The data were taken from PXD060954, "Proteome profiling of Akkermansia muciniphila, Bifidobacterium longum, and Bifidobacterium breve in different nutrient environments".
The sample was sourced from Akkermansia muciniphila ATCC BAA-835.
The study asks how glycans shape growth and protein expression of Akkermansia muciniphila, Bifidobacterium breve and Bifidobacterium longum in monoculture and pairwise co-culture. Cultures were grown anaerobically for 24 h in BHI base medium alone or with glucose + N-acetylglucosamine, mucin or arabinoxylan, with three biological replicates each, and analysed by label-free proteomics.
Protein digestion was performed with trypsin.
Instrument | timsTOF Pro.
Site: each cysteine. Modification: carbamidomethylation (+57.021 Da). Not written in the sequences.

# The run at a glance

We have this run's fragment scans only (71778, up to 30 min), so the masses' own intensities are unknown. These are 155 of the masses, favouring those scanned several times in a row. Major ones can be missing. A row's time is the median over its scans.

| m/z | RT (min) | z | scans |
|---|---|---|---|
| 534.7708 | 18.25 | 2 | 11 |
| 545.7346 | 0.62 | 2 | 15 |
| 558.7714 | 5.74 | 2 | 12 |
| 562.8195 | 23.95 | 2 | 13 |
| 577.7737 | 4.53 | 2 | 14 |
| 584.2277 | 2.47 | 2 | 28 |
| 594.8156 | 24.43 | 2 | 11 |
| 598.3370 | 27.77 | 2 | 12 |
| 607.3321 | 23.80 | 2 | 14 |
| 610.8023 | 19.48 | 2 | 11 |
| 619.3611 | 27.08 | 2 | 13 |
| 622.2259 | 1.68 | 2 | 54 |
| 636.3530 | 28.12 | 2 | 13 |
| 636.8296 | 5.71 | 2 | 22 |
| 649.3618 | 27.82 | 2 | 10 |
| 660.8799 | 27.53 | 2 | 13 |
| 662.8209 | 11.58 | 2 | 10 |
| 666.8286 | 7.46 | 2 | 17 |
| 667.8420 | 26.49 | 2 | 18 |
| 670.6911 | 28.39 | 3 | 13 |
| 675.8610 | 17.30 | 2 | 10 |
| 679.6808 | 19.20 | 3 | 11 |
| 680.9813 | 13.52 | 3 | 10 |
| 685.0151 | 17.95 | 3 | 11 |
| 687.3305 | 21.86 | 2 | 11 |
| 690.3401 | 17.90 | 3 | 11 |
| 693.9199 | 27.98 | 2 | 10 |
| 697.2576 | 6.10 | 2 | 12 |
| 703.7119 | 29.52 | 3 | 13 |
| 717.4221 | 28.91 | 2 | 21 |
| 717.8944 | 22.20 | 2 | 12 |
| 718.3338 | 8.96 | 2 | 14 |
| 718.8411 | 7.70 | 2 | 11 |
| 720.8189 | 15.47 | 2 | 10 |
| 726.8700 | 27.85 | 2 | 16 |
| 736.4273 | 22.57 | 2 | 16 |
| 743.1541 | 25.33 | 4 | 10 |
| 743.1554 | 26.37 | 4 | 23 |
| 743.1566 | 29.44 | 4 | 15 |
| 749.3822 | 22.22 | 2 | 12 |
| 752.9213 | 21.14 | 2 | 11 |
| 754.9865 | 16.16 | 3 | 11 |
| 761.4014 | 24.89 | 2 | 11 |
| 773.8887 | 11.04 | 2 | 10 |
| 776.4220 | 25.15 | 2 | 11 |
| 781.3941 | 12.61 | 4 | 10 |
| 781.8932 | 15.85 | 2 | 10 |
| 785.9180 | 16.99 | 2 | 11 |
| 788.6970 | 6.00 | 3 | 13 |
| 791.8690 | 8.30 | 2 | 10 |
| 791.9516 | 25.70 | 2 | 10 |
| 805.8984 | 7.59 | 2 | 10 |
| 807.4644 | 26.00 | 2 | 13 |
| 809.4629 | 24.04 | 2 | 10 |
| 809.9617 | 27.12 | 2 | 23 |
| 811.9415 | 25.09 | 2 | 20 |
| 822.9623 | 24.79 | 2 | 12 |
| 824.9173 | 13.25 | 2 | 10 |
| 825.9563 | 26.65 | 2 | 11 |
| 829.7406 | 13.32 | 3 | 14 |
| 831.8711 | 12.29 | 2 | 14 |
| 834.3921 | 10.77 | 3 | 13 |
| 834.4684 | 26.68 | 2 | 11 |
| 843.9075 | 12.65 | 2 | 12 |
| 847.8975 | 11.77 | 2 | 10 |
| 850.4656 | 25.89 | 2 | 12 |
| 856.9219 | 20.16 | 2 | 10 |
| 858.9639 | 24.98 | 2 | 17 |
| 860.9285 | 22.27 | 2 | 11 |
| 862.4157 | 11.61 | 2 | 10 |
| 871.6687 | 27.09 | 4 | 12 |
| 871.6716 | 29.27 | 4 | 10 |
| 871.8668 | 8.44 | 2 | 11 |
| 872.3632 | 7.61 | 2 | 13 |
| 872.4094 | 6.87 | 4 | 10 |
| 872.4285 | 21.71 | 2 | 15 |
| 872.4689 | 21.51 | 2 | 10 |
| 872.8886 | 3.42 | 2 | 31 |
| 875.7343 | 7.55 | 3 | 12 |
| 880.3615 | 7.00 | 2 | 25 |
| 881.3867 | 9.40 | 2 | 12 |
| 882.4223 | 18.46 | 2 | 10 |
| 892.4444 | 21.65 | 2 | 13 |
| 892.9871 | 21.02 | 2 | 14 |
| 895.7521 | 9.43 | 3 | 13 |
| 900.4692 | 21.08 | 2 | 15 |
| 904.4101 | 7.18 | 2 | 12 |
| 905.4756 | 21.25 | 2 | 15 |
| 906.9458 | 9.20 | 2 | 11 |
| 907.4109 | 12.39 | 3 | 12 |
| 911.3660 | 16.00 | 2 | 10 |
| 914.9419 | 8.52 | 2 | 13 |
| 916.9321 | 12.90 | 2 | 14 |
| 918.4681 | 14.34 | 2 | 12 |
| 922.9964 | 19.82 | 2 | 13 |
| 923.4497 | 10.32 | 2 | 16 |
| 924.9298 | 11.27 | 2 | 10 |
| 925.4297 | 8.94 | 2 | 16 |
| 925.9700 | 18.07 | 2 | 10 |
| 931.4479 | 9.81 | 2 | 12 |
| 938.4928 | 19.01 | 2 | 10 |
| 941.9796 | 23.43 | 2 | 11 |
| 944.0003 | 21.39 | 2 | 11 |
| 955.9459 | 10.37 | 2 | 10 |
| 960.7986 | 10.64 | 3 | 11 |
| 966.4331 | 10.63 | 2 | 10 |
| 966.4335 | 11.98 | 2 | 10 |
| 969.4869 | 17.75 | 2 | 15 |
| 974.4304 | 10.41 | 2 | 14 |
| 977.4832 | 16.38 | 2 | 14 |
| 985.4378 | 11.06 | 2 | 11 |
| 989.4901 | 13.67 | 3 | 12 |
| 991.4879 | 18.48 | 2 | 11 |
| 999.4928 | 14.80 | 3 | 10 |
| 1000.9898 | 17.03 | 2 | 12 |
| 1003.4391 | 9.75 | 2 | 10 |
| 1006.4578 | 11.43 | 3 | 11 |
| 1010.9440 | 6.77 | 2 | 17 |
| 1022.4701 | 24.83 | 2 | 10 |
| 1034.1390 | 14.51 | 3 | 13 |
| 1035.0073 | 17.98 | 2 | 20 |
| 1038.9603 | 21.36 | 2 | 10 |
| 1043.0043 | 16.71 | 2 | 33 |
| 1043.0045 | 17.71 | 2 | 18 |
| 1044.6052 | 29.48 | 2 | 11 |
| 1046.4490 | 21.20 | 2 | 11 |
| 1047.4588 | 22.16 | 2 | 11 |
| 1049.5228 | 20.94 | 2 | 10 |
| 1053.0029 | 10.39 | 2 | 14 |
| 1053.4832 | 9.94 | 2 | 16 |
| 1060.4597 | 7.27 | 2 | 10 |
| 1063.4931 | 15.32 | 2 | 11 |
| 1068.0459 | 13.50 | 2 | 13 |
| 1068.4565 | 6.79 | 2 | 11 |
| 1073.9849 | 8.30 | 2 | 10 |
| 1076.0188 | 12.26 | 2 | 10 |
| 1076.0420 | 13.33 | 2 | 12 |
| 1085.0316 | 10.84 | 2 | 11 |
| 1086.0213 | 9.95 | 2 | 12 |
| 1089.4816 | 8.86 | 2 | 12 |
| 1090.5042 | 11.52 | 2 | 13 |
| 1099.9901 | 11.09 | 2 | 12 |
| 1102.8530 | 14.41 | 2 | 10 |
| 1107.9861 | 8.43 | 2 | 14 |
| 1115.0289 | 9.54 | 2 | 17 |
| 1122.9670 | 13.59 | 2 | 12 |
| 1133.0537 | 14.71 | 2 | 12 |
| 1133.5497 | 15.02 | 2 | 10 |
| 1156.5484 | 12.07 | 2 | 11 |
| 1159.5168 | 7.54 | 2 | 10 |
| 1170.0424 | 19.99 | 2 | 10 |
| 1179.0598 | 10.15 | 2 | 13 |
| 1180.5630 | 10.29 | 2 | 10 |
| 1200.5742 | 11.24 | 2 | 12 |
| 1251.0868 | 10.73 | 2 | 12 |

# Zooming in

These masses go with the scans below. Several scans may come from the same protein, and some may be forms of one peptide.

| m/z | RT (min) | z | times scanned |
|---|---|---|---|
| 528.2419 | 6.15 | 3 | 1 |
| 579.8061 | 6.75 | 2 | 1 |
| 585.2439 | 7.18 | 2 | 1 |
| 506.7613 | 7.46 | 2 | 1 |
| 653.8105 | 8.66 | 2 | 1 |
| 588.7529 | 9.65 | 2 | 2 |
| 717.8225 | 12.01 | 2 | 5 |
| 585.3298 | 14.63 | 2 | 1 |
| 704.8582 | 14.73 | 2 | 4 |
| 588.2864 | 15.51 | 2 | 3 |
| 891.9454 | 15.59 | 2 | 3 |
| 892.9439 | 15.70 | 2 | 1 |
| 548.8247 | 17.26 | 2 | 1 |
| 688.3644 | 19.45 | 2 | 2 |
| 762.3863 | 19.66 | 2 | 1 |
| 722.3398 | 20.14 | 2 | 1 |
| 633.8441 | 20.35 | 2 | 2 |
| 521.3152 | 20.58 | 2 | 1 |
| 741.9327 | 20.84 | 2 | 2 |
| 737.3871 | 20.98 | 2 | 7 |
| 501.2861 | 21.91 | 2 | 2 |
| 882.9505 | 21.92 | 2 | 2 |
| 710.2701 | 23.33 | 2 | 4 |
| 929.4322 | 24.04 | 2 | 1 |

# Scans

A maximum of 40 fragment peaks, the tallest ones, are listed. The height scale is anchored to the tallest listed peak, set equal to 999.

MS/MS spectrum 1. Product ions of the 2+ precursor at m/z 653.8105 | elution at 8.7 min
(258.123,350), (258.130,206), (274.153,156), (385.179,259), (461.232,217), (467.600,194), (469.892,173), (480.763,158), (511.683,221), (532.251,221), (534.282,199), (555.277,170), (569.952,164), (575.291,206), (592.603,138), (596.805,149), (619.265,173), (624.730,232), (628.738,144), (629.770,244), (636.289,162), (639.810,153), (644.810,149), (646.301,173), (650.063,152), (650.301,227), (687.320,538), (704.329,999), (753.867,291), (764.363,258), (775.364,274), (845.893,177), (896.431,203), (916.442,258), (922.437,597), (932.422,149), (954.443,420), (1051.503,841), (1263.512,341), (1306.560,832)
Leading candidate: NAAQFASEGQQR
Estimated confidence: fairly high, 90%
Annotated peaks: 704.33 = y6, 775.36 = y7 +A, 922.44 = y8 +F, 385.18 = b4, 532.25 = b5 +F, 644.81 = parent-H2O^2+

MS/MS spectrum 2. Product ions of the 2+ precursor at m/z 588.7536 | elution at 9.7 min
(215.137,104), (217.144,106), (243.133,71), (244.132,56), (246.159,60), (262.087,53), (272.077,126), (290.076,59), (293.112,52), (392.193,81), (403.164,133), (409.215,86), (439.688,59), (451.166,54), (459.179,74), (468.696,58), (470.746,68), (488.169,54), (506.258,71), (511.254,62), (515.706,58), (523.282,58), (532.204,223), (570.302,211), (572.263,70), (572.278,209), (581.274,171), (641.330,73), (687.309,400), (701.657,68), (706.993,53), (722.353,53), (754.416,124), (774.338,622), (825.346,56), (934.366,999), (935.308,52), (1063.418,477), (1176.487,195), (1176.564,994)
Leading candidate: IECSDYYAR
Estimated confidence: high, 99%
Annotated peaks: 246.16 = y2 +AR, 409.22 = y3 +Y, 572.28 = y4 +Y, 687.31 = y5 +D, 774.34 = y6 +S, 934.37 = y7 +C, 1063.42 = y8 +E, 532.20 = y8^2+, 243.13 = b2 +IE, 403.16 = b3 +C, 392.19 = y3-NH3, 459.18 = y7-NH3^2+, 215.14 = a2, 1176.49 = parent

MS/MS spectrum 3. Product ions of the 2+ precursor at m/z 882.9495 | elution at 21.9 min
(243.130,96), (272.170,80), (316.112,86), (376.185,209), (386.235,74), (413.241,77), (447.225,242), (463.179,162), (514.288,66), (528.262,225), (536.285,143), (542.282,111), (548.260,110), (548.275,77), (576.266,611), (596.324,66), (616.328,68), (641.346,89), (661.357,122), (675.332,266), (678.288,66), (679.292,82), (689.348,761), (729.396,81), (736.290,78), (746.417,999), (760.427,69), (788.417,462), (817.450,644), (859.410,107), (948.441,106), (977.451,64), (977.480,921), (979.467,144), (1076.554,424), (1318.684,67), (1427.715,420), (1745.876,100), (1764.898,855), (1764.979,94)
Leading candidate: FLDAELVCAPITYPR
Estimated confidence: high, 99%
Annotated peaks: 272.17 = y2 +PR, 536.29 = y4 +TY, 746.42 = y6 +PI, 817.45 = y7 +A, 977.48 = y8 +C, 1076.55 = y9 +V, 1318.68 = y11 +EL, 376.19 = b3 +FLD, 447.23 = b4 +A, 576.27 = b5 +E, 689.35 = b6 +L, 788.42 = b7 +V, 948.44 = b8 +C, 729.40 = y6-NH3, 661.36 = a6, 760.43 = a7, 1764.90 = parent, 316.11 = int(DAE), 413.24 = int(AELV)

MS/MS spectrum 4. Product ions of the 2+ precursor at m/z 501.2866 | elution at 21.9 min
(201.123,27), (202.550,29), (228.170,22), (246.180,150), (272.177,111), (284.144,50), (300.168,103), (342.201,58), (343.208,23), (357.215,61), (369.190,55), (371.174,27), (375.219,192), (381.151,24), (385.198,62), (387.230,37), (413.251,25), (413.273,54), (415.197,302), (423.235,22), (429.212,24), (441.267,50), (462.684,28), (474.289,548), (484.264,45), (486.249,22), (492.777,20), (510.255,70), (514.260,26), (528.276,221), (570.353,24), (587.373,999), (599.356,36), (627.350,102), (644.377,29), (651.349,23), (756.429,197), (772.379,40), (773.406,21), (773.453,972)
Leading candidate: DLWLVEVK
Estimated confidence: high, 99%
Annotated peaks: 246.18 = y2 +VK, 375.22 = y3 +E, 474.29 = y4 +V, 587.37 = y5 +L, 773.45 = y6 +W, 387.23 = y6^2+, 415.20 = b3 +DLW, 528.28 = b4 +L, 627.35 = b5 +V, 228.17 = y2-H2O, 357.22 = y3-H2O, 570.35 = y5-NH3, 756.43 = y6-NH3, 201.12 = a2, 599.36 = a5, 492.78 = parent-NH3^2+, 272.18 = int(LW-CO), 300.17 = int(LW), 342.20 = int(LVE), 413.25 = int(LWL), 441.27 = int(LVEV)

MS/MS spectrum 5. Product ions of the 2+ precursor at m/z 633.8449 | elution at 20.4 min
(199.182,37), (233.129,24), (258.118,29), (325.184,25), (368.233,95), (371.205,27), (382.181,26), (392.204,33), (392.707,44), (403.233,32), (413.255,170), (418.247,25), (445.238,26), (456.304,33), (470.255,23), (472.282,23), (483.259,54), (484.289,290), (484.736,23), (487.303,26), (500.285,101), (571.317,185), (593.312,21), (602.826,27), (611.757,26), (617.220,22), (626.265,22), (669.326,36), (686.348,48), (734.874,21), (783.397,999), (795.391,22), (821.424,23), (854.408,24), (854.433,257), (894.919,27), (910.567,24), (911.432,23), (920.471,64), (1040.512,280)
Leading candidate: ILWAPDAPDLR
Estimated confidence: high, 99%
Annotated peaks: 403.23 = y3 +DLR, 500.29 = y4 +P, 571.32 = y5 +A, 686.35 = y6 +D, 783.40 = y7 +P, 392.20 = y7^2+, 854.43 = y8 +A, 1040.51 = y9 +W, 413.26 = b3 +ILW, 484.29 = b4 +A, 483.26 = y4-NH3, 669.33 = y6-NH3, 199.18 = a2, 371.21 = int(LWA)

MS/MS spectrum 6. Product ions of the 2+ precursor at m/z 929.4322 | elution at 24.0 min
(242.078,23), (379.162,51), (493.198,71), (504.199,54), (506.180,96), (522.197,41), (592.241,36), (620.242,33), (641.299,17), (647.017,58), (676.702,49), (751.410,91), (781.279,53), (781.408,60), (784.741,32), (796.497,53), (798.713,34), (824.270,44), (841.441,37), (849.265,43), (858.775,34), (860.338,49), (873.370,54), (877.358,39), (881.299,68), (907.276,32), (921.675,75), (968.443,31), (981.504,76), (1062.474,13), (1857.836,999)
Leading candidate: GSDFNAADVTEALSAFSR
Estimated confidence: low, 60%
Lower-ranked matches: none of these - low, 40%
Annotated peaks: 751.41 = y7, 981.50 = y9 +TE, 592.24 = b6, 877.36 = b9 +ADV, 242.08 = b3-H2O, 860.34 = b9-NH3

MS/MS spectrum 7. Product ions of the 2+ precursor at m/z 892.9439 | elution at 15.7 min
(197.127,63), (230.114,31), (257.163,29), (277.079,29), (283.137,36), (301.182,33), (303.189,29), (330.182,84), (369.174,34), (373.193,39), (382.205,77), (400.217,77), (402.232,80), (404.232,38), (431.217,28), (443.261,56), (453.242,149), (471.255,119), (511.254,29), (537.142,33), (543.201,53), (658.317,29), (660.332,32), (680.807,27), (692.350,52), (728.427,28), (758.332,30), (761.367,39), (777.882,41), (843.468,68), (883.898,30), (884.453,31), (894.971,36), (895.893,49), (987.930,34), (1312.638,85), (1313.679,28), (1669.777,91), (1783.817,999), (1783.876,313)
Leading candidate: AASVAAPDEEPAEGISLR via the M+2 peak
Estimated confidence: low, 45%
Lower-ranked matches: none of these - low, 55%
Annotated peaks: 1312.64 = y12, 692.35 = y13^2+ +A, 230.11 = b3 +AAS, 400.22 = b5 +VA, 471.26 = b6 +A, 382.21 = b5-H2O, 453.24 = b6-H2O, 443.26 = a6

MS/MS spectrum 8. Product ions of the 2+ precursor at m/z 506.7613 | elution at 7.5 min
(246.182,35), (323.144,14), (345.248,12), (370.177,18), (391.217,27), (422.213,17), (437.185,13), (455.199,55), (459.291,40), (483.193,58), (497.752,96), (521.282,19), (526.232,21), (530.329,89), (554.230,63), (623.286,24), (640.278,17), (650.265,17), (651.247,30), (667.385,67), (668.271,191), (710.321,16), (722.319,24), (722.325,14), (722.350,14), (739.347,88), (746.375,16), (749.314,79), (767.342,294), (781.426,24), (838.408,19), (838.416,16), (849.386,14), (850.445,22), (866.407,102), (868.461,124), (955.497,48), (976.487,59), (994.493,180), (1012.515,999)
Leading candidate: [Gln->pyro-Glu]-QVDPNMVVK
Estimated confidence: medium, 75%
Lower-ranked matches: none of these - very low, 25%
Annotated peaks: 246.18 = y2 +VK, 345.25 = y3 +V, 668.27 = b6, 767.34 = b7 +V, 866.41 = b8 +V, 650.27 = b6-H2O, 651.25 = b6-NH3, 849.39 = b8-NH3, 640.28 = a6, 739.35 = a7, 838.42 = a8, 497.75 = parent-H2O^2+, 1012.52 = parent

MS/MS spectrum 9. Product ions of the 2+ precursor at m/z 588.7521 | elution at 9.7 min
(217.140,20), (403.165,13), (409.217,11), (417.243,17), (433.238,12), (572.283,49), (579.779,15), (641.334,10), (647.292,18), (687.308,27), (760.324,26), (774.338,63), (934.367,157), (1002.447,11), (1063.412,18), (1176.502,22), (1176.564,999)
Same precursor as scan 2 and at about the same time. The peaks in common include scan 2's b3, y3, y4, y5, y6, y7 and y8.
Leading candidate: IECSDYYAR
Estimated confidence: high, 99%
Annotated peaks: 409.22 = y3 +YAR, 572.28 = y4 +Y, 687.31 = y5 +D, 774.34 = y6 +S, 934.37 = y7 +C, 1063.41 = y8 +E, 403.17 = b3 +IEC, 1176.50 = parent

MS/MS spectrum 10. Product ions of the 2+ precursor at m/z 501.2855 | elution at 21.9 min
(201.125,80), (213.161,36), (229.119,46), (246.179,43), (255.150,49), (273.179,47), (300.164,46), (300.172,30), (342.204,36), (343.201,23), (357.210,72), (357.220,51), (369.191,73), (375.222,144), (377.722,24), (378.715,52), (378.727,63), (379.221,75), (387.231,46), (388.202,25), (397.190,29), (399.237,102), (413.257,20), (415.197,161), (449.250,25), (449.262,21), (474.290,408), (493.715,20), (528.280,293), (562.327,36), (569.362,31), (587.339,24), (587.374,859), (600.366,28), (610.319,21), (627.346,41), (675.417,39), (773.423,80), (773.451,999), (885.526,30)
Same precursor as scan 4 and at about the same time. Shared peaks include scan 4's b4, b5, y2, y3, y4, y5, y6 and y6^2+.
Leading candidate: DLWLVEVK
Estimated confidence: high, 99%
Annotated peaks: 246.18 = y2 +VK, 375.22 = y3 +E, 474.29 = y4 +V, 587.37 = y5 +L, 773.45 = y6 +W, 387.23 = y6^2+, 229.12 = b2 +DL, 415.20 = b3 +W, 528.28 = b4 +L, 627.35 = b5 +V, 357.21 = y3-H2O, 569.36 = y5-H2O, 378.72 = y6-NH3^2+, 397.19 = b3-H2O, 201.13 = a2, 300.17 = int(LW), 342.20 = int(LVE), 399.24 = int(WLV)

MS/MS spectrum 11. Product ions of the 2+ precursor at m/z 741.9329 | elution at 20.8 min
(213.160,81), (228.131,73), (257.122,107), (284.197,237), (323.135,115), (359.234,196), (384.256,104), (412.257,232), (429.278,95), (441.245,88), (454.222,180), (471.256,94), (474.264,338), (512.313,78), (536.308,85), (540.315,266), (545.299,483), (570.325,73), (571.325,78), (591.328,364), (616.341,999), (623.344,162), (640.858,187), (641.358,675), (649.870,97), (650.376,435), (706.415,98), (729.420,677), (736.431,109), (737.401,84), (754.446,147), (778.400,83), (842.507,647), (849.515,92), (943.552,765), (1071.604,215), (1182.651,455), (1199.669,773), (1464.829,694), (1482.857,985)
Leading candidate: ALVQQTLLAADLAR
Estimated confidence: high, 99%
Annotated peaks: 359.23 = y3 +LAR, 474.26 = y4 +D, 545.30 = y5 +A, 616.34 = y6 +A, 729.42 = y7 +L, 842.51 = y8 +L, 943.55 = y9 +T, 1071.60 = y10 +Q, 536.31 = y10^2+, 1199.67 = y11 +Q, 649.87 = y12^2+ +V, 706.42 = y13^2+ +L, 284.20 = b3 +ALV, 412.26 = b4 +Q, 540.32 = b5 +Q, 641.36 = b6 +T, 754.45 = b7 +L, 1182.65 = y11-NH3, 591.33 = y11-H2O^2+, 640.86 = y12-H2O^2+, 623.34 = b6-H2O, 736.43 = b7-H2O, 849.52 = b8-H2O, 384.26 = a4, 512.31 = a5, 1482.86 = parent, 213.16 = int(LV), 228.13 = int(VQ), 257.12 = int(QQ), 471.26 = int(QQTL)

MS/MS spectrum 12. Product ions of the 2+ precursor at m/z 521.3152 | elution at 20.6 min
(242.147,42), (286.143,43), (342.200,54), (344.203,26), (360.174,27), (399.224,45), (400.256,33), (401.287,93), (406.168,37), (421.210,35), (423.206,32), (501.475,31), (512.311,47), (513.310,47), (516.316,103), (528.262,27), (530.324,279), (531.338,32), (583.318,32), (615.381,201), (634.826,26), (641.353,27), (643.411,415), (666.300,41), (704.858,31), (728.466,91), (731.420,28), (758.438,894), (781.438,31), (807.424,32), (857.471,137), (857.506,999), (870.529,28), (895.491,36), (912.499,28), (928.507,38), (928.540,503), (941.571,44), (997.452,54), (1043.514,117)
Leading candidate: IAVDLEIIR
Estimated confidence: high, 99%
Annotated peaks: 401.29 = y3 +IIR, 530.32 = y4 +E, 643.41 = y5 +L, 758.44 = y6 +D, 857.51 = y7 +V, 928.54 = y8 +A, 399.22 = b4, 512.31 = b5 +L, 641.35 = b6 +E, 513.31 = y4-NH3
Another precursor seems to contribute: VAAALVLLDR, 2+, precursor 520.82. Ions: 516.32 = y4, 615.38 = y5, 728.47 = y6, 941.57 = y9

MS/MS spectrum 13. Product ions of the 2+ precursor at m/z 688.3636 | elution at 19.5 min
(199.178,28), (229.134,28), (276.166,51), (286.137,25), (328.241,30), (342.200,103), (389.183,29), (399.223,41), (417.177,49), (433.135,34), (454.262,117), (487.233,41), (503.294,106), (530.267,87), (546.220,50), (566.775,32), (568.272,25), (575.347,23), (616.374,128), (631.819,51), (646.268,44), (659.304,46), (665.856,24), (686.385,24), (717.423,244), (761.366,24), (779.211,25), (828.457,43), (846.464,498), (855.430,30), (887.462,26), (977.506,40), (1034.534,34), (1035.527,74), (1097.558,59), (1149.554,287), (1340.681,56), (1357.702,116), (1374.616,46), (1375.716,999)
Leading candidate: LLDGMETLNITR
Estimated confidence: high, 99%
Annotated peaks: 276.17 = y2 +TR, 503.29 = y4 +NI, 616.37 = y5 +L, 717.42 = y6 +T, 846.46 = y7 +E, 977.51 = y8 +M, 1034.53 = y9 +G, 1149.55 = y10 +D, 631.82 = y11^2+ +L, 342.20 = b3 +LLD, 399.22 = b4 +G, 530.27 = b5 +M, 659.30 = b6 +E, 828.46 = y7-H2O, 566.78 = y10-NH3^2+, 855.43 = b8-H2O, 199.18 = a2, 1375.72 = parent, 286.14 = int(LDG), 417.18 = int(LDGM), 433.14 = int(DGME)

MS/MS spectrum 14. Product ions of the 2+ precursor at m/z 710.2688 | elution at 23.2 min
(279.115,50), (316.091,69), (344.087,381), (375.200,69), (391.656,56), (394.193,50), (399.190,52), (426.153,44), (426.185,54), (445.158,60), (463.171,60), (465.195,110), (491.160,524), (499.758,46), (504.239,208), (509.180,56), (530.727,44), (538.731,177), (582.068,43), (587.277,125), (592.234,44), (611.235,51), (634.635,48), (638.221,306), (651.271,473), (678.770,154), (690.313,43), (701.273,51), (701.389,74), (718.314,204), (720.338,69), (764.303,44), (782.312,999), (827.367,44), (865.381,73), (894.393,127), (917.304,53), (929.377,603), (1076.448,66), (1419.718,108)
Leading candidate: unassigned

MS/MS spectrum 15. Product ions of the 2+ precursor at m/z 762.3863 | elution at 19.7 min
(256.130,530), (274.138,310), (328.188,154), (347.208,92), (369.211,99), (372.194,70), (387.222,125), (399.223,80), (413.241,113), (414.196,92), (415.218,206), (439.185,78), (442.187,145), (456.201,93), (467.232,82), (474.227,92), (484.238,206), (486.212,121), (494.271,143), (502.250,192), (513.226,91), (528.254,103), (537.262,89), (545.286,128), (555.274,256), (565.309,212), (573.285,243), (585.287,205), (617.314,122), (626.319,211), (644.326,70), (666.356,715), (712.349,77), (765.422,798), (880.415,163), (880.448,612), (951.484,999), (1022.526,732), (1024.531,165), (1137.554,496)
Leading candidate: SSVLDAADVTAFTAR
Estimated confidence: high, 99%
Annotated peaks: 347.21 = y3 +TAR, 494.27 = y4 +F, 565.31 = y5 +A, 666.36 = y6 +T, 765.42 = y7 +V, 880.45 = y8 +D, 951.48 = y9 +A, 1022.53 = y10 +A, 1137.55 = y11 +D, 274.14 = b3 +SSV, 387.22 = b4 +L, 502.25 = b5 +D, 573.29 = b6 +A, 644.33 = b7 +A, 617.31 = y12-NH3^2+, 256.13 = b3-H2O, 369.21 = b4-H2O, 484.24 = b5-H2O, 555.27 = b6-H2O, 626.32 = b7-H2O, 328.19 = int(VLD), 399.22 = int(VLDA), 415.22 = int(SVLD)

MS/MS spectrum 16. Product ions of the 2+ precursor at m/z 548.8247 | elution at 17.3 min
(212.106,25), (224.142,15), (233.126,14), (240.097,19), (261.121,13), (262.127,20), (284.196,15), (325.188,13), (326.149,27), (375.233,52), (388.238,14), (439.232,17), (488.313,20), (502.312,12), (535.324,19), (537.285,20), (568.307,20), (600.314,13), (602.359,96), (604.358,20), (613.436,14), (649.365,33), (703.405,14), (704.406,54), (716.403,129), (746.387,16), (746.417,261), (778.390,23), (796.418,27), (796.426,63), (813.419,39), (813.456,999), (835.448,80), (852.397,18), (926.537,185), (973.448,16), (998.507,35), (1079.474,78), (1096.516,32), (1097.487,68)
Leading candidate: GILPNNIVTR
Estimated confidence: high, 99%
Annotated peaks: 375.23 = y3 +VTR, 488.31 = y4 +I, 602.36 = y5 +N, 716.40 = y6 +N, 813.46 = y7 +P, 926.54 = y8 +L, 284.20 = b3 +GIL, 796.43 = y7-NH3, 704.41 = b7-H2O, 325.19 = int(LPN)

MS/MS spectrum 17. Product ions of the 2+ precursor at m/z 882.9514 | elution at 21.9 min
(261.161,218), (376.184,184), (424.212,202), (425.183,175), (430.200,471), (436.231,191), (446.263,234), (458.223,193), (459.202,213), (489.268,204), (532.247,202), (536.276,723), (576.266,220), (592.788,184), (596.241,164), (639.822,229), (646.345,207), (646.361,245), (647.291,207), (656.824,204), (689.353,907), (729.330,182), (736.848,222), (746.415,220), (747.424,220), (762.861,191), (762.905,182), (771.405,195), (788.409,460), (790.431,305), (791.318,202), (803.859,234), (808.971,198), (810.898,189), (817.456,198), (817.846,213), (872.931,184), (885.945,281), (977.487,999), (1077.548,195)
Same precursor as scan 3 and at about the same time. Shared peaks include that scan's b3, b5, b6, b7, y4, y6, y7 and y8.
Leading candidate: FLDAELVCAPITYPR
Estimated confidence: high, 99%
Annotated peaks: 536.28 = y4, 746.42 = y6 +PI, 817.46 = y7 +A, 977.49 = y8 +C, 261.16 = b2 +FL, 376.18 = b3 +D, 576.27 = b5 +AE, 689.35 = b6 +L, 788.41 = b7 +V

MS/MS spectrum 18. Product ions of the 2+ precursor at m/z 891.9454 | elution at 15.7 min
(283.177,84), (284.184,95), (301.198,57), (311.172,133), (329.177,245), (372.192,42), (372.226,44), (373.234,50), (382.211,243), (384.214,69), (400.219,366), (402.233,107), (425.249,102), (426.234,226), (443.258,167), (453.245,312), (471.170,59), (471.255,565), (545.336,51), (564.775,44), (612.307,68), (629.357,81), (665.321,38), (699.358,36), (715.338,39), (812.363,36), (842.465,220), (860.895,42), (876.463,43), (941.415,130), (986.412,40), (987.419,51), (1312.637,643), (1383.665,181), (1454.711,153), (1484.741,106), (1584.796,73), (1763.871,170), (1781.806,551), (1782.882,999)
Leading candidate: AASVAAPDEEPAEGISLR
Estimated confidence: fairly high, 90%
Annotated peaks: 545.34 = y5, 842.47 = y8 +PAE, 1312.64 = y12, 1383.67 = y13 +A, 1454.71 = y14 +A, 329.18 = b4, 400.22 = b5 +A, 471.26 = b6 +A, 812.36 = b9 +PDE, 941.42 = b10 +E, 311.17 = b4-H2O, 382.21 = b5-H2O, 453.25 = b6-H2O, 665.32 = b8-H2O, 443.26 = a6, 1782.88 = parent, 471.17 = int(PDEE)

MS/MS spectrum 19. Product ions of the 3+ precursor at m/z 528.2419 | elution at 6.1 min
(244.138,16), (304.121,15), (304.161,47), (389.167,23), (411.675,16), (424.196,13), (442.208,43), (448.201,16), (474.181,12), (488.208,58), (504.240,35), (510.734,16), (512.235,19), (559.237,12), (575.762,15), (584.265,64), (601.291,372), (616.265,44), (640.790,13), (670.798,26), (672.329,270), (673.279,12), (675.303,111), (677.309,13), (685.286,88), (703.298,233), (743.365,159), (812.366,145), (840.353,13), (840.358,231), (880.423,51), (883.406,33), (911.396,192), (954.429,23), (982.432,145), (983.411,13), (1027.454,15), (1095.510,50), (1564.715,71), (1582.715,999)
Leading candidate: SREDAGSHAAPAEER
Estimated confidence: high, 99%
Annotated peaks: 304.16 = y2 +ER, 504.24 = y4 +AE, 601.29 = y5 +P, 672.33 = y6 +A, 743.37 = y7 +A, 880.42 = y8 +H, 1095.51 = y11 +AGS, 244.14 = b2 +SR, 488.21 = b4 +ED, 616.27 = b6 +AG, 703.30 = b7 +S, 840.36 = b8 +H, 911.40 = b9 +A, 982.43 = b10 +A, 575.76 = b12^2+ +PA, 584.27 = y5-NH3, 685.29 = b7-H2O, 411.68 = b8-H2O^2+, 675.30 = a7, 812.37 = a8, 954.43 = a10, 1582.72 = parent

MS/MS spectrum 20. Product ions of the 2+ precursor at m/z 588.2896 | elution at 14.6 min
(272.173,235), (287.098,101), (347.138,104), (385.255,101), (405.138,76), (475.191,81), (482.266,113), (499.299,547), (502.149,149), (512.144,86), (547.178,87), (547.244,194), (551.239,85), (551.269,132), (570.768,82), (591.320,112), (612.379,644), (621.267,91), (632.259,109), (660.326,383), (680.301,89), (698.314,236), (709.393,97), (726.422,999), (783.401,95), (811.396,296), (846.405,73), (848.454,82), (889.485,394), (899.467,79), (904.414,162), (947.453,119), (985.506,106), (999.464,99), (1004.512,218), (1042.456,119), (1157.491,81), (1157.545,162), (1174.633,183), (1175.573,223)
Leading candidate: GNDYNLNIPR
Estimated confidence: high, 99%
Annotated peaks: 272.17 = y2 +PR, 385.26 = y3 +I, 499.30 = y4 +N, 612.38 = y5 +L, 726.42 = y6 +N, 889.49 = y7 +Y, 1004.51 = y8 +D, 287.10 = b3 +GND, 904.41 = b8, 482.27 = y4-NH3, 709.39 = y6-NH3, 551.27 = y9-NH3^2+, 547.18 = b5-NH3, 1175.57 = parent

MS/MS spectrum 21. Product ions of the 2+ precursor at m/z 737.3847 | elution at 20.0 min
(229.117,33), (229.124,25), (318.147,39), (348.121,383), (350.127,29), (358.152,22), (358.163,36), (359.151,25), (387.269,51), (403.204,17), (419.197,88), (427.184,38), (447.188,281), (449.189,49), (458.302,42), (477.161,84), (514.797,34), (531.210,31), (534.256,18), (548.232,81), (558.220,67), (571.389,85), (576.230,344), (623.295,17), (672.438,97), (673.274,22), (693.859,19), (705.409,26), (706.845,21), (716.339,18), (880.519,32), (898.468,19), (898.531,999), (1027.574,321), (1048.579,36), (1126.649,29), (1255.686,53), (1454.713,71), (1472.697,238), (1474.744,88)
Leading candidate: SMEVEPETLAVLR
Estimated confidence: high, 99%
Annotated peaks: 387.27 = y3 +VLR, 458.30 = y4 +A, 571.39 = y5 +L, 672.44 = y6 +T, 898.53 = y8 +PE, 1027.57 = y9 +E, 1126.65 = y10 +V, 1255.69 = y11 +E, 693.86 = y12^2+ +M, 348.12 = b3 +SME, 447.19 = b4 +V, 576.23 = b5 +E, 673.27 = b6 +P, 880.52 = y8-H2O, 558.22 = b5-H2O, 548.23 = a5, 229.12 = int(EV)

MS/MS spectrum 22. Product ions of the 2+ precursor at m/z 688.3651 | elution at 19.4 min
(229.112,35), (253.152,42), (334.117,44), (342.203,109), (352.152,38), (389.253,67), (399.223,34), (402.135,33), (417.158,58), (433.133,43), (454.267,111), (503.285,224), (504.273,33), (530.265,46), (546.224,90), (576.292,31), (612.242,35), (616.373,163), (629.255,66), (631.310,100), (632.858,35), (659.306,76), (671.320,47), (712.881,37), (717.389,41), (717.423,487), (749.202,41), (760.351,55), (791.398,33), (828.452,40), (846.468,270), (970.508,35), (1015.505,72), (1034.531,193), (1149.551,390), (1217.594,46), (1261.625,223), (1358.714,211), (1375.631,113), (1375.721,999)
Same precursor as scan 13 and at about the same time. Recurring here: scan 13's b5, b6, y4, y5, y6, y7, y9 and y10.
Leading candidate: LLDGMETLNITR
Estimated confidence: high, 99%
Annotated peaks: 389.25 = y3 +ITR, 503.29 = y4 +N, 616.37 = y5 +L, 717.42 = y6 +T, 846.47 = y7 +E, 1034.53 = y9 +GM, 1149.55 = y10 +D, 342.20 = b3 +LLD, 399.22 = b4 +G, 530.27 = b5 +M, 659.31 = b6 +E, 760.35 = b7 +T, 828.45 = y7-H2O, 631.31 = a6, 1375.72 = parent

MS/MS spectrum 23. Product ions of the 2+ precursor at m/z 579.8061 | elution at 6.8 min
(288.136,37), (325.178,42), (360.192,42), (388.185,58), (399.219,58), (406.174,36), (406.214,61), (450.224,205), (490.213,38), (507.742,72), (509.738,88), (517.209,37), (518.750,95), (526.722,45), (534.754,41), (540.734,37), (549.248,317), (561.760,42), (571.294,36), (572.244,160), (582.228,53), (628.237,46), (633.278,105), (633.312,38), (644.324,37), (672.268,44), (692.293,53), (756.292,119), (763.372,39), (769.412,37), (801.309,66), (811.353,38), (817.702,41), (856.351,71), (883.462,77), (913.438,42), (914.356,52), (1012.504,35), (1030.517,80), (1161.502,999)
Leading candidate: KVNALNNEEK
Estimated confidence: fairly high, 90%
Annotated peaks: 633.28 = y5, 1030.52 = y9, 883.46 = b8, 1012.50 = b9 +E, 913.44 = y8-H2O, 571.29 = parent-NH3^2+

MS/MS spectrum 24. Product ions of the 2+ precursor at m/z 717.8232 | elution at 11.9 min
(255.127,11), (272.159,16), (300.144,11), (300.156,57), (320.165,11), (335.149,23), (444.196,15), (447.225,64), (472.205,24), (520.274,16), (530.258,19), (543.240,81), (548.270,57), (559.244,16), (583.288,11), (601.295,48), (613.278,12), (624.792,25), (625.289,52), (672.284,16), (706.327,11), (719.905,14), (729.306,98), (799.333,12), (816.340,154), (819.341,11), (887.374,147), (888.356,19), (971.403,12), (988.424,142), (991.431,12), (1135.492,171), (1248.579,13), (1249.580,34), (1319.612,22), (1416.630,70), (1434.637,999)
Leading candidate: DALFTASGEAHCR
Estimated confidence: high, 99%
Annotated peaks: 335.15 = y2 +CR, 472.21 = y3 +H, 543.24 = y4 +A, 672.28 = y5 +E, 729.31 = y6 +G, 816.34 = y7 +S, 887.37 = y8 +A, 444.20 = y8^2+, 988.42 = y9 +T, 1135.49 = y10 +F, 1248.58 = y11 +L, 624.79 = y11^2+, 1319.61 = y12 +A, 300.16 = b3 +DAL, 447.23 = b4 +F, 548.27 = b5 +T, 706.33 = b7 +AS, 971.40 = y9-NH3, 559.24 = y10-H2O^2+, 530.26 = b5-H2O, 601.30 = b6-H2O, 272.16 = a3, 520.27 = a5, 1434.64 = parent

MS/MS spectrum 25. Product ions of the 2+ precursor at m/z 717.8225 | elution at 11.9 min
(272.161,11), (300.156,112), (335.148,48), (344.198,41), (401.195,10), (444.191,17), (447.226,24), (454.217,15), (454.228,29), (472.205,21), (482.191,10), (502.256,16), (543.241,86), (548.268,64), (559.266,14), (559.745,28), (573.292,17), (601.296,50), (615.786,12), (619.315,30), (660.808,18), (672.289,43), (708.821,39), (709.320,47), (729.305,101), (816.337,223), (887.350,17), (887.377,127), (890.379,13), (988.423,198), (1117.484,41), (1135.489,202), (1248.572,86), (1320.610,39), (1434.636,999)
Same precursor as scan 24 and at about the same time. The peaks in common include scan 24's y5, y6, y7, y8, y8^2+, y9, y10 and y11.
Leading candidate: DALFTASGEAHCR
Estimated confidence: high, 99%
Annotated peaks: 335.15 = y2 +CR, 472.21 = y3 +H, 543.24 = y4 +A, 672.29 = y5 +E, 729.31 = y6 +G, 816.34 = y7 +S, 887.38 = y8 +A, 444.19 = y8^2+, 988.42 = y9 +T, 1135.49 = y10 +F, 1248.57 = y11 +L, 300.16 = b3 +DAL, 447.23 = b4 +F, 548.27 = b5 +T, 1117.48 = y10-H2O, 615.79 = y11-H2O^2+, 601.30 = b6-H2O, 272.16 = a3, 708.82 = parent-H2O^2+, 1434.64 = parent, 709.32 = parent-H2O^2+ isotope

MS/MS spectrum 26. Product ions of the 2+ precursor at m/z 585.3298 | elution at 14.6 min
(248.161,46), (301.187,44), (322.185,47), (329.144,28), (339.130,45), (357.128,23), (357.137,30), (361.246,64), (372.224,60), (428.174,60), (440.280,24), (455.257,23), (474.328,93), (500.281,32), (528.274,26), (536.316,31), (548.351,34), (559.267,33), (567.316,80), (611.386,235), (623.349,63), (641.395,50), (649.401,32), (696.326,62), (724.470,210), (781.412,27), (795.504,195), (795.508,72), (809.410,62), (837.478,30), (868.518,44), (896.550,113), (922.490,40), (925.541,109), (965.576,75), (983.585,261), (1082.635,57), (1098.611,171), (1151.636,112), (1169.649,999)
Leading candidate: ADSTALHLLTK
Estimated confidence: high, 99%
Annotated peaks: 248.16 = y2 +TK, 361.25 = y3 +L, 474.33 = y4 +L, 611.39 = y5 +H, 724.47 = y6 +L, 795.51 = y7 +A, 896.55 = y8 +T, 983.59 = y9 +S, 1098.61 = y10 +D, 559.27 = b6, 696.33 = b7 +H, 809.41 = b8 +L, 922.49 = b9 +L, 965.58 = y9-H2O, 357.14 = b4-H2O, 428.17 = b5-H2O, 781.41 = a8, 1169.65 = parent, 322.19 = int(ALH)
Another precursor seems to contribute: SGVGGGLVAVAPGK, 2+, precursor 584.84. Ions: 301.19 = y3, 372.22 = y4, 528.27 = b7, 641.40 = y7, 868.52 = y10, 925.54 = y11

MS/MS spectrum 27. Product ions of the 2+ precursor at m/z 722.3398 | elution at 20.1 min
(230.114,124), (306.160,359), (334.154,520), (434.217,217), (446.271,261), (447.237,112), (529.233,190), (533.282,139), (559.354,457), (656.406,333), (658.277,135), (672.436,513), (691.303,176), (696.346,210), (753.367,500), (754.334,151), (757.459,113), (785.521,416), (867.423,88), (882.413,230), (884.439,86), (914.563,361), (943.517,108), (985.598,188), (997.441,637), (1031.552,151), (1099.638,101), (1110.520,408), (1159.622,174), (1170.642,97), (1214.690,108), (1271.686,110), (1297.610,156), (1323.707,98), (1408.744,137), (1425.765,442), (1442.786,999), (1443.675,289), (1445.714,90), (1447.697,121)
Leading candidate: FWIDEGYVVCR
Estimated confidence: high, 99%
Annotated peaks: 434.22 = y3 +VCR, 533.28 = y4 +V, 696.35 = y5 +Y, 753.37 = y6 +G, 882.41 = y7 +E, 997.44 = y8 +D, 1110.52 = y9 +I, 334.15 = b2 +FW, 447.24 = b3 +I, 691.30 = b5 +DE, 306.16 = a2, 1443.68 = parent
Another precursor seems to contribute: TQNNAELLLTGLR, 2+, precursor 721.90. Ions: 230.11 = b2, 446.27 = y4, 529.23 = b5, 559.35 = y5, 658.28 = b6, 672.44 = y6, 785.52 = y7, 884.44 = b8, 914.56 = y8, 985.60 = y9, 1099.64 = y10

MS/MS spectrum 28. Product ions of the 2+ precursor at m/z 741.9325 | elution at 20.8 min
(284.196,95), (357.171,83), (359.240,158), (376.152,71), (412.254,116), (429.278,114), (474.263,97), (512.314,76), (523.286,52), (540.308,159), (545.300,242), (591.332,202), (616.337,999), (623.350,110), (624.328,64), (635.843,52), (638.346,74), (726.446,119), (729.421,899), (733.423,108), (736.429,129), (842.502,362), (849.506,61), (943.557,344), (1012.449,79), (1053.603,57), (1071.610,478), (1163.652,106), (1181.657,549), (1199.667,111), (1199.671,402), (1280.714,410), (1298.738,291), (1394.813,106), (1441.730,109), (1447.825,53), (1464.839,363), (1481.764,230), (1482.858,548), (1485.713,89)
The same precursor as scan 11 and at about the same time. The peaks in common include that scan's y4, y5, y6, y7, y8, y9, y10 and y11.
Leading candidate: ALVQQTLLAADLAR
Estimated confidence: high, 99%
Annotated peaks: 359.24 = y3 +LAR, 474.26 = y4 +D, 545.30 = y5 +A, 616.34 = y6 +A, 729.42 = y7 +L, 842.50 = y8 +L, 943.56 = y9 +T, 1071.61 = y10 +Q, 1199.67 = y11 +Q, 1298.74 = y12 +V, 284.20 = b3 +ALV, 412.25 = b4 +Q, 540.31 = b5 +Q, 1053.60 = y10-H2O, 1181.66 = y11-H2O, 591.33 = y11-H2O^2+, 1280.71 = y12-H2O, 523.29 = b5-NH3, 623.35 = b6-H2O, 624.33 = b6-NH3, 736.43 = b7-H2O, 849.51 = b8-H2O, 512.31 = a5, 733.42 = parent-NH3^2+, 1482.86 = parent

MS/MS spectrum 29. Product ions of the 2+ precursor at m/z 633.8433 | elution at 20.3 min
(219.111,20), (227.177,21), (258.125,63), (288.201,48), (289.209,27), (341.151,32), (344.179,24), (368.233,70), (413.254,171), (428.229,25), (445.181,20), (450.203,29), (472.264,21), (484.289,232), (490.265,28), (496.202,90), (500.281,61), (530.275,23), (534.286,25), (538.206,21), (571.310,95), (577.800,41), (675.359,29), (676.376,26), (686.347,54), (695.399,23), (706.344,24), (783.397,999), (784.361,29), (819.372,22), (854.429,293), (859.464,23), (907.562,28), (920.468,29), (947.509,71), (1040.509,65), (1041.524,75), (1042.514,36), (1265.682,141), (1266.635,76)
Same precursor as scan 5 and at about the same time. Recurring here: that scan's b3, b4, y4, y5, y6, y7, y8 and y9.
Leading candidate: ILWAPDAPDLR
Estimated confidence: high, 99%
Annotated peaks: 288.20 = y2 +LR, 500.28 = y4 +PD, 571.31 = y5 +A, 686.35 = y6 +D, 783.40 = y7 +P, 854.43 = y8 +A, 1040.51 = y9 +W, 227.18 = b2 +IL, 413.25 = b3 +W, 484.29 = b4 +A, 496.20 = int(PDAPD)

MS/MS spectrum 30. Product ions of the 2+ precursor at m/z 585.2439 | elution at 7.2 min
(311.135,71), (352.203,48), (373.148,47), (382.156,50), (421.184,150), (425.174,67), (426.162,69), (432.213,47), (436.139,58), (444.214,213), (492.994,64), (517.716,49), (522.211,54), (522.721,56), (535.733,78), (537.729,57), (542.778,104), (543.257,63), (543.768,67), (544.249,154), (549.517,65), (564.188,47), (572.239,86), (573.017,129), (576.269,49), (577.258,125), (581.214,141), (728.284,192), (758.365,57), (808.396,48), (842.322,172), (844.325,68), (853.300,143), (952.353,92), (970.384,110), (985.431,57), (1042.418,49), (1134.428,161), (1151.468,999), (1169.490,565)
Leading candidate: QAQNFCGGCK
Estimated confidence: high, 99%
Annotated peaks: 421.18 = y4, 581.21 = y5 +C, 728.28 = y6 +F, 842.32 = y7 +N, 970.38 = y8 +Q, 564.19 = y5-NH3, 311.14 = b3-NH3, 425.17 = b4-NH3, 572.24 = b5-NH3

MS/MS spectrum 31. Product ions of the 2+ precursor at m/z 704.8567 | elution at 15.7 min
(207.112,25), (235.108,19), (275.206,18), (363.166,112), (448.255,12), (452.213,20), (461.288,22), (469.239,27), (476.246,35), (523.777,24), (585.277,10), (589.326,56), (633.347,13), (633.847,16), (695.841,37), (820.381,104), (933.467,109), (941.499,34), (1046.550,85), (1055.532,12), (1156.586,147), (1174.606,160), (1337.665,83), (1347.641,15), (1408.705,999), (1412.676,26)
Leading candidate: AYQLLDDEWKK
Estimated confidence: high, 99%
Annotated peaks: 275.21 = y2 +KK, 461.29 = y3 +W, 820.38 = y6 +DDE, 933.47 = y7 +L, 1046.55 = y8 +L, 523.78 = y8^2+, 1174.61 = y9 +Q, 1337.67 = y10 +Y, 235.11 = b2 +AY, 363.17 = b3 +Q, 476.25 = b4 +L, 589.33 = b5 +L, 1156.59 = y9-H2O, 207.11 = a2, 448.26 = a4, 695.84 = parent-H2O^2+, 1408.71 = parent

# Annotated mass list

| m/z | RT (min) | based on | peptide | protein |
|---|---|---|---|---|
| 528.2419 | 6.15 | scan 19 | SREDAGSHAAPAEER | Uncharacterized protein (B2UMY2) |
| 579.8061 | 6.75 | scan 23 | KVNALNNEEK | site-specific DNA-methyltransferase (adenine-specific) (B2UNL2) |
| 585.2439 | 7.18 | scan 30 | QAQNFCGGCK | Uncharacterized protein (B2UMY2) |
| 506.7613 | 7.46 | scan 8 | [Gln->pyro-Glu]-QVDPNMVVK (uncertain) | site-specific DNA-methyltransferase (adenine-specific) (B2UNL2), if the peptide is right |
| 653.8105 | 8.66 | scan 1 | NAAQFASEGQQR | recF |
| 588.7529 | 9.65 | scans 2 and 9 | IECSDYYAR | Uncharacterized protein (B2UMY2) |
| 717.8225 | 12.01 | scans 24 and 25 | DALFTASGEAHCR | site-specific DNA-methyltransferase (adenine-specific) (B2UNL2) |
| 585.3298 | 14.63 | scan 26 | ADSTALHLLTK | site-specific DNA-methyltransferase (adenine-specific) (B2UNL2) |
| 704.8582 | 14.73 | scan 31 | AYQLLDDEWKK | site-specific DNA-methyltransferase (adenine-specific) (B2UNL2) |
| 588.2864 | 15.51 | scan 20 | GNDYNLNIPR | site-specific DNA-methyltransferase (adenine-specific) (B2UNL2) |
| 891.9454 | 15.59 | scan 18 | AASVAAPDEEPAEGISLR | Uncharacterized protein (B2UMY2) |
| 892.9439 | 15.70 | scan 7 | AASVAAPDEEPAEGISLR via the M+2 peak (only a guess) | Uncharacterized protein (B2UMY2), if the peptide is right |
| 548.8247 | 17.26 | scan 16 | GILPNNIVTR | site-specific DNA-methyltransferase (adenine-specific) (B2UNL2) |
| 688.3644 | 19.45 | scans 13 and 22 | LLDGMETLNITR | site-specific DNA-methyltransferase (adenine-specific) (B2UNL2) |
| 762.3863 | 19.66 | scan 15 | SSVLDAADVTAFTAR | site-specific DNA-methyltransferase (adenine-specific) (B2UNL2) |
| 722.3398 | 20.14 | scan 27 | FWIDEGYVVCR | Uncharacterized protein (B2UMY2) |
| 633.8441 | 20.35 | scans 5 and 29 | ILWAPDAPDLR | recF |
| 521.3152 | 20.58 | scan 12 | IAVDLEIIR | site-specific DNA-methyltransferase (adenine-specific) (B2UNL2) |
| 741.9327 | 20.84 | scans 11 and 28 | ALVQQTLLAADLAR | site-specific DNA-methyltransferase (adenine-specific) (B2UNL2) |
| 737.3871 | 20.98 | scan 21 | SMEVEPETLAVLR | site-specific DNA-methyltransferase (adenine-specific) (B2UNL2) |
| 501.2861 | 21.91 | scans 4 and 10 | DLWLVEVK | Uncharacterized protein (B2UMY2) |
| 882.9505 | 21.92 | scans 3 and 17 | FLDAELVCAPITYPR | Uncharacterized protein (B2UMY2) |
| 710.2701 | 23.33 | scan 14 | not assigned | - |
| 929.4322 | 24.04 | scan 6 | GSDFNAADVTEALSAFSR (uncertain) | site-specific DNA-methyltransferase (adenine-specific) (B2UNL2), if the peptide is right |

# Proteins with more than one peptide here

- Scans 1, 5 and 29: 2 peptides of DNA replication and repair protein RecF (recF, B2UPF6). These scans cover residues 80-90 and 259-270 of its 351 residues.
- Scans 2, 3, 4, 9, 10, 17, 18, 19, 27 and 30: 7 peptides of Uncharacterized protein (Amuc_0349, B2UMY2). These scans cover residues 17-46, 59-66, 96-113, 158-172 and 222-236 of its 265 residues. Scan 7 may belong here too.
- Scans 11, 12, 13, 15, 16, 20, 21, 22, 23, 24, 25, 26, 28 and 31: 11 peptides of site-specific DNA-methyltransferase (adenine-specific) (Amuc_1915, B2UNL2). These scans cover residues 264-273, 461-470, 511-523, 531-545, 561-572, 596-615, 653-666, 716-738 and 746-756 of its 853 residues. Scans 6 and 8 may belong here too.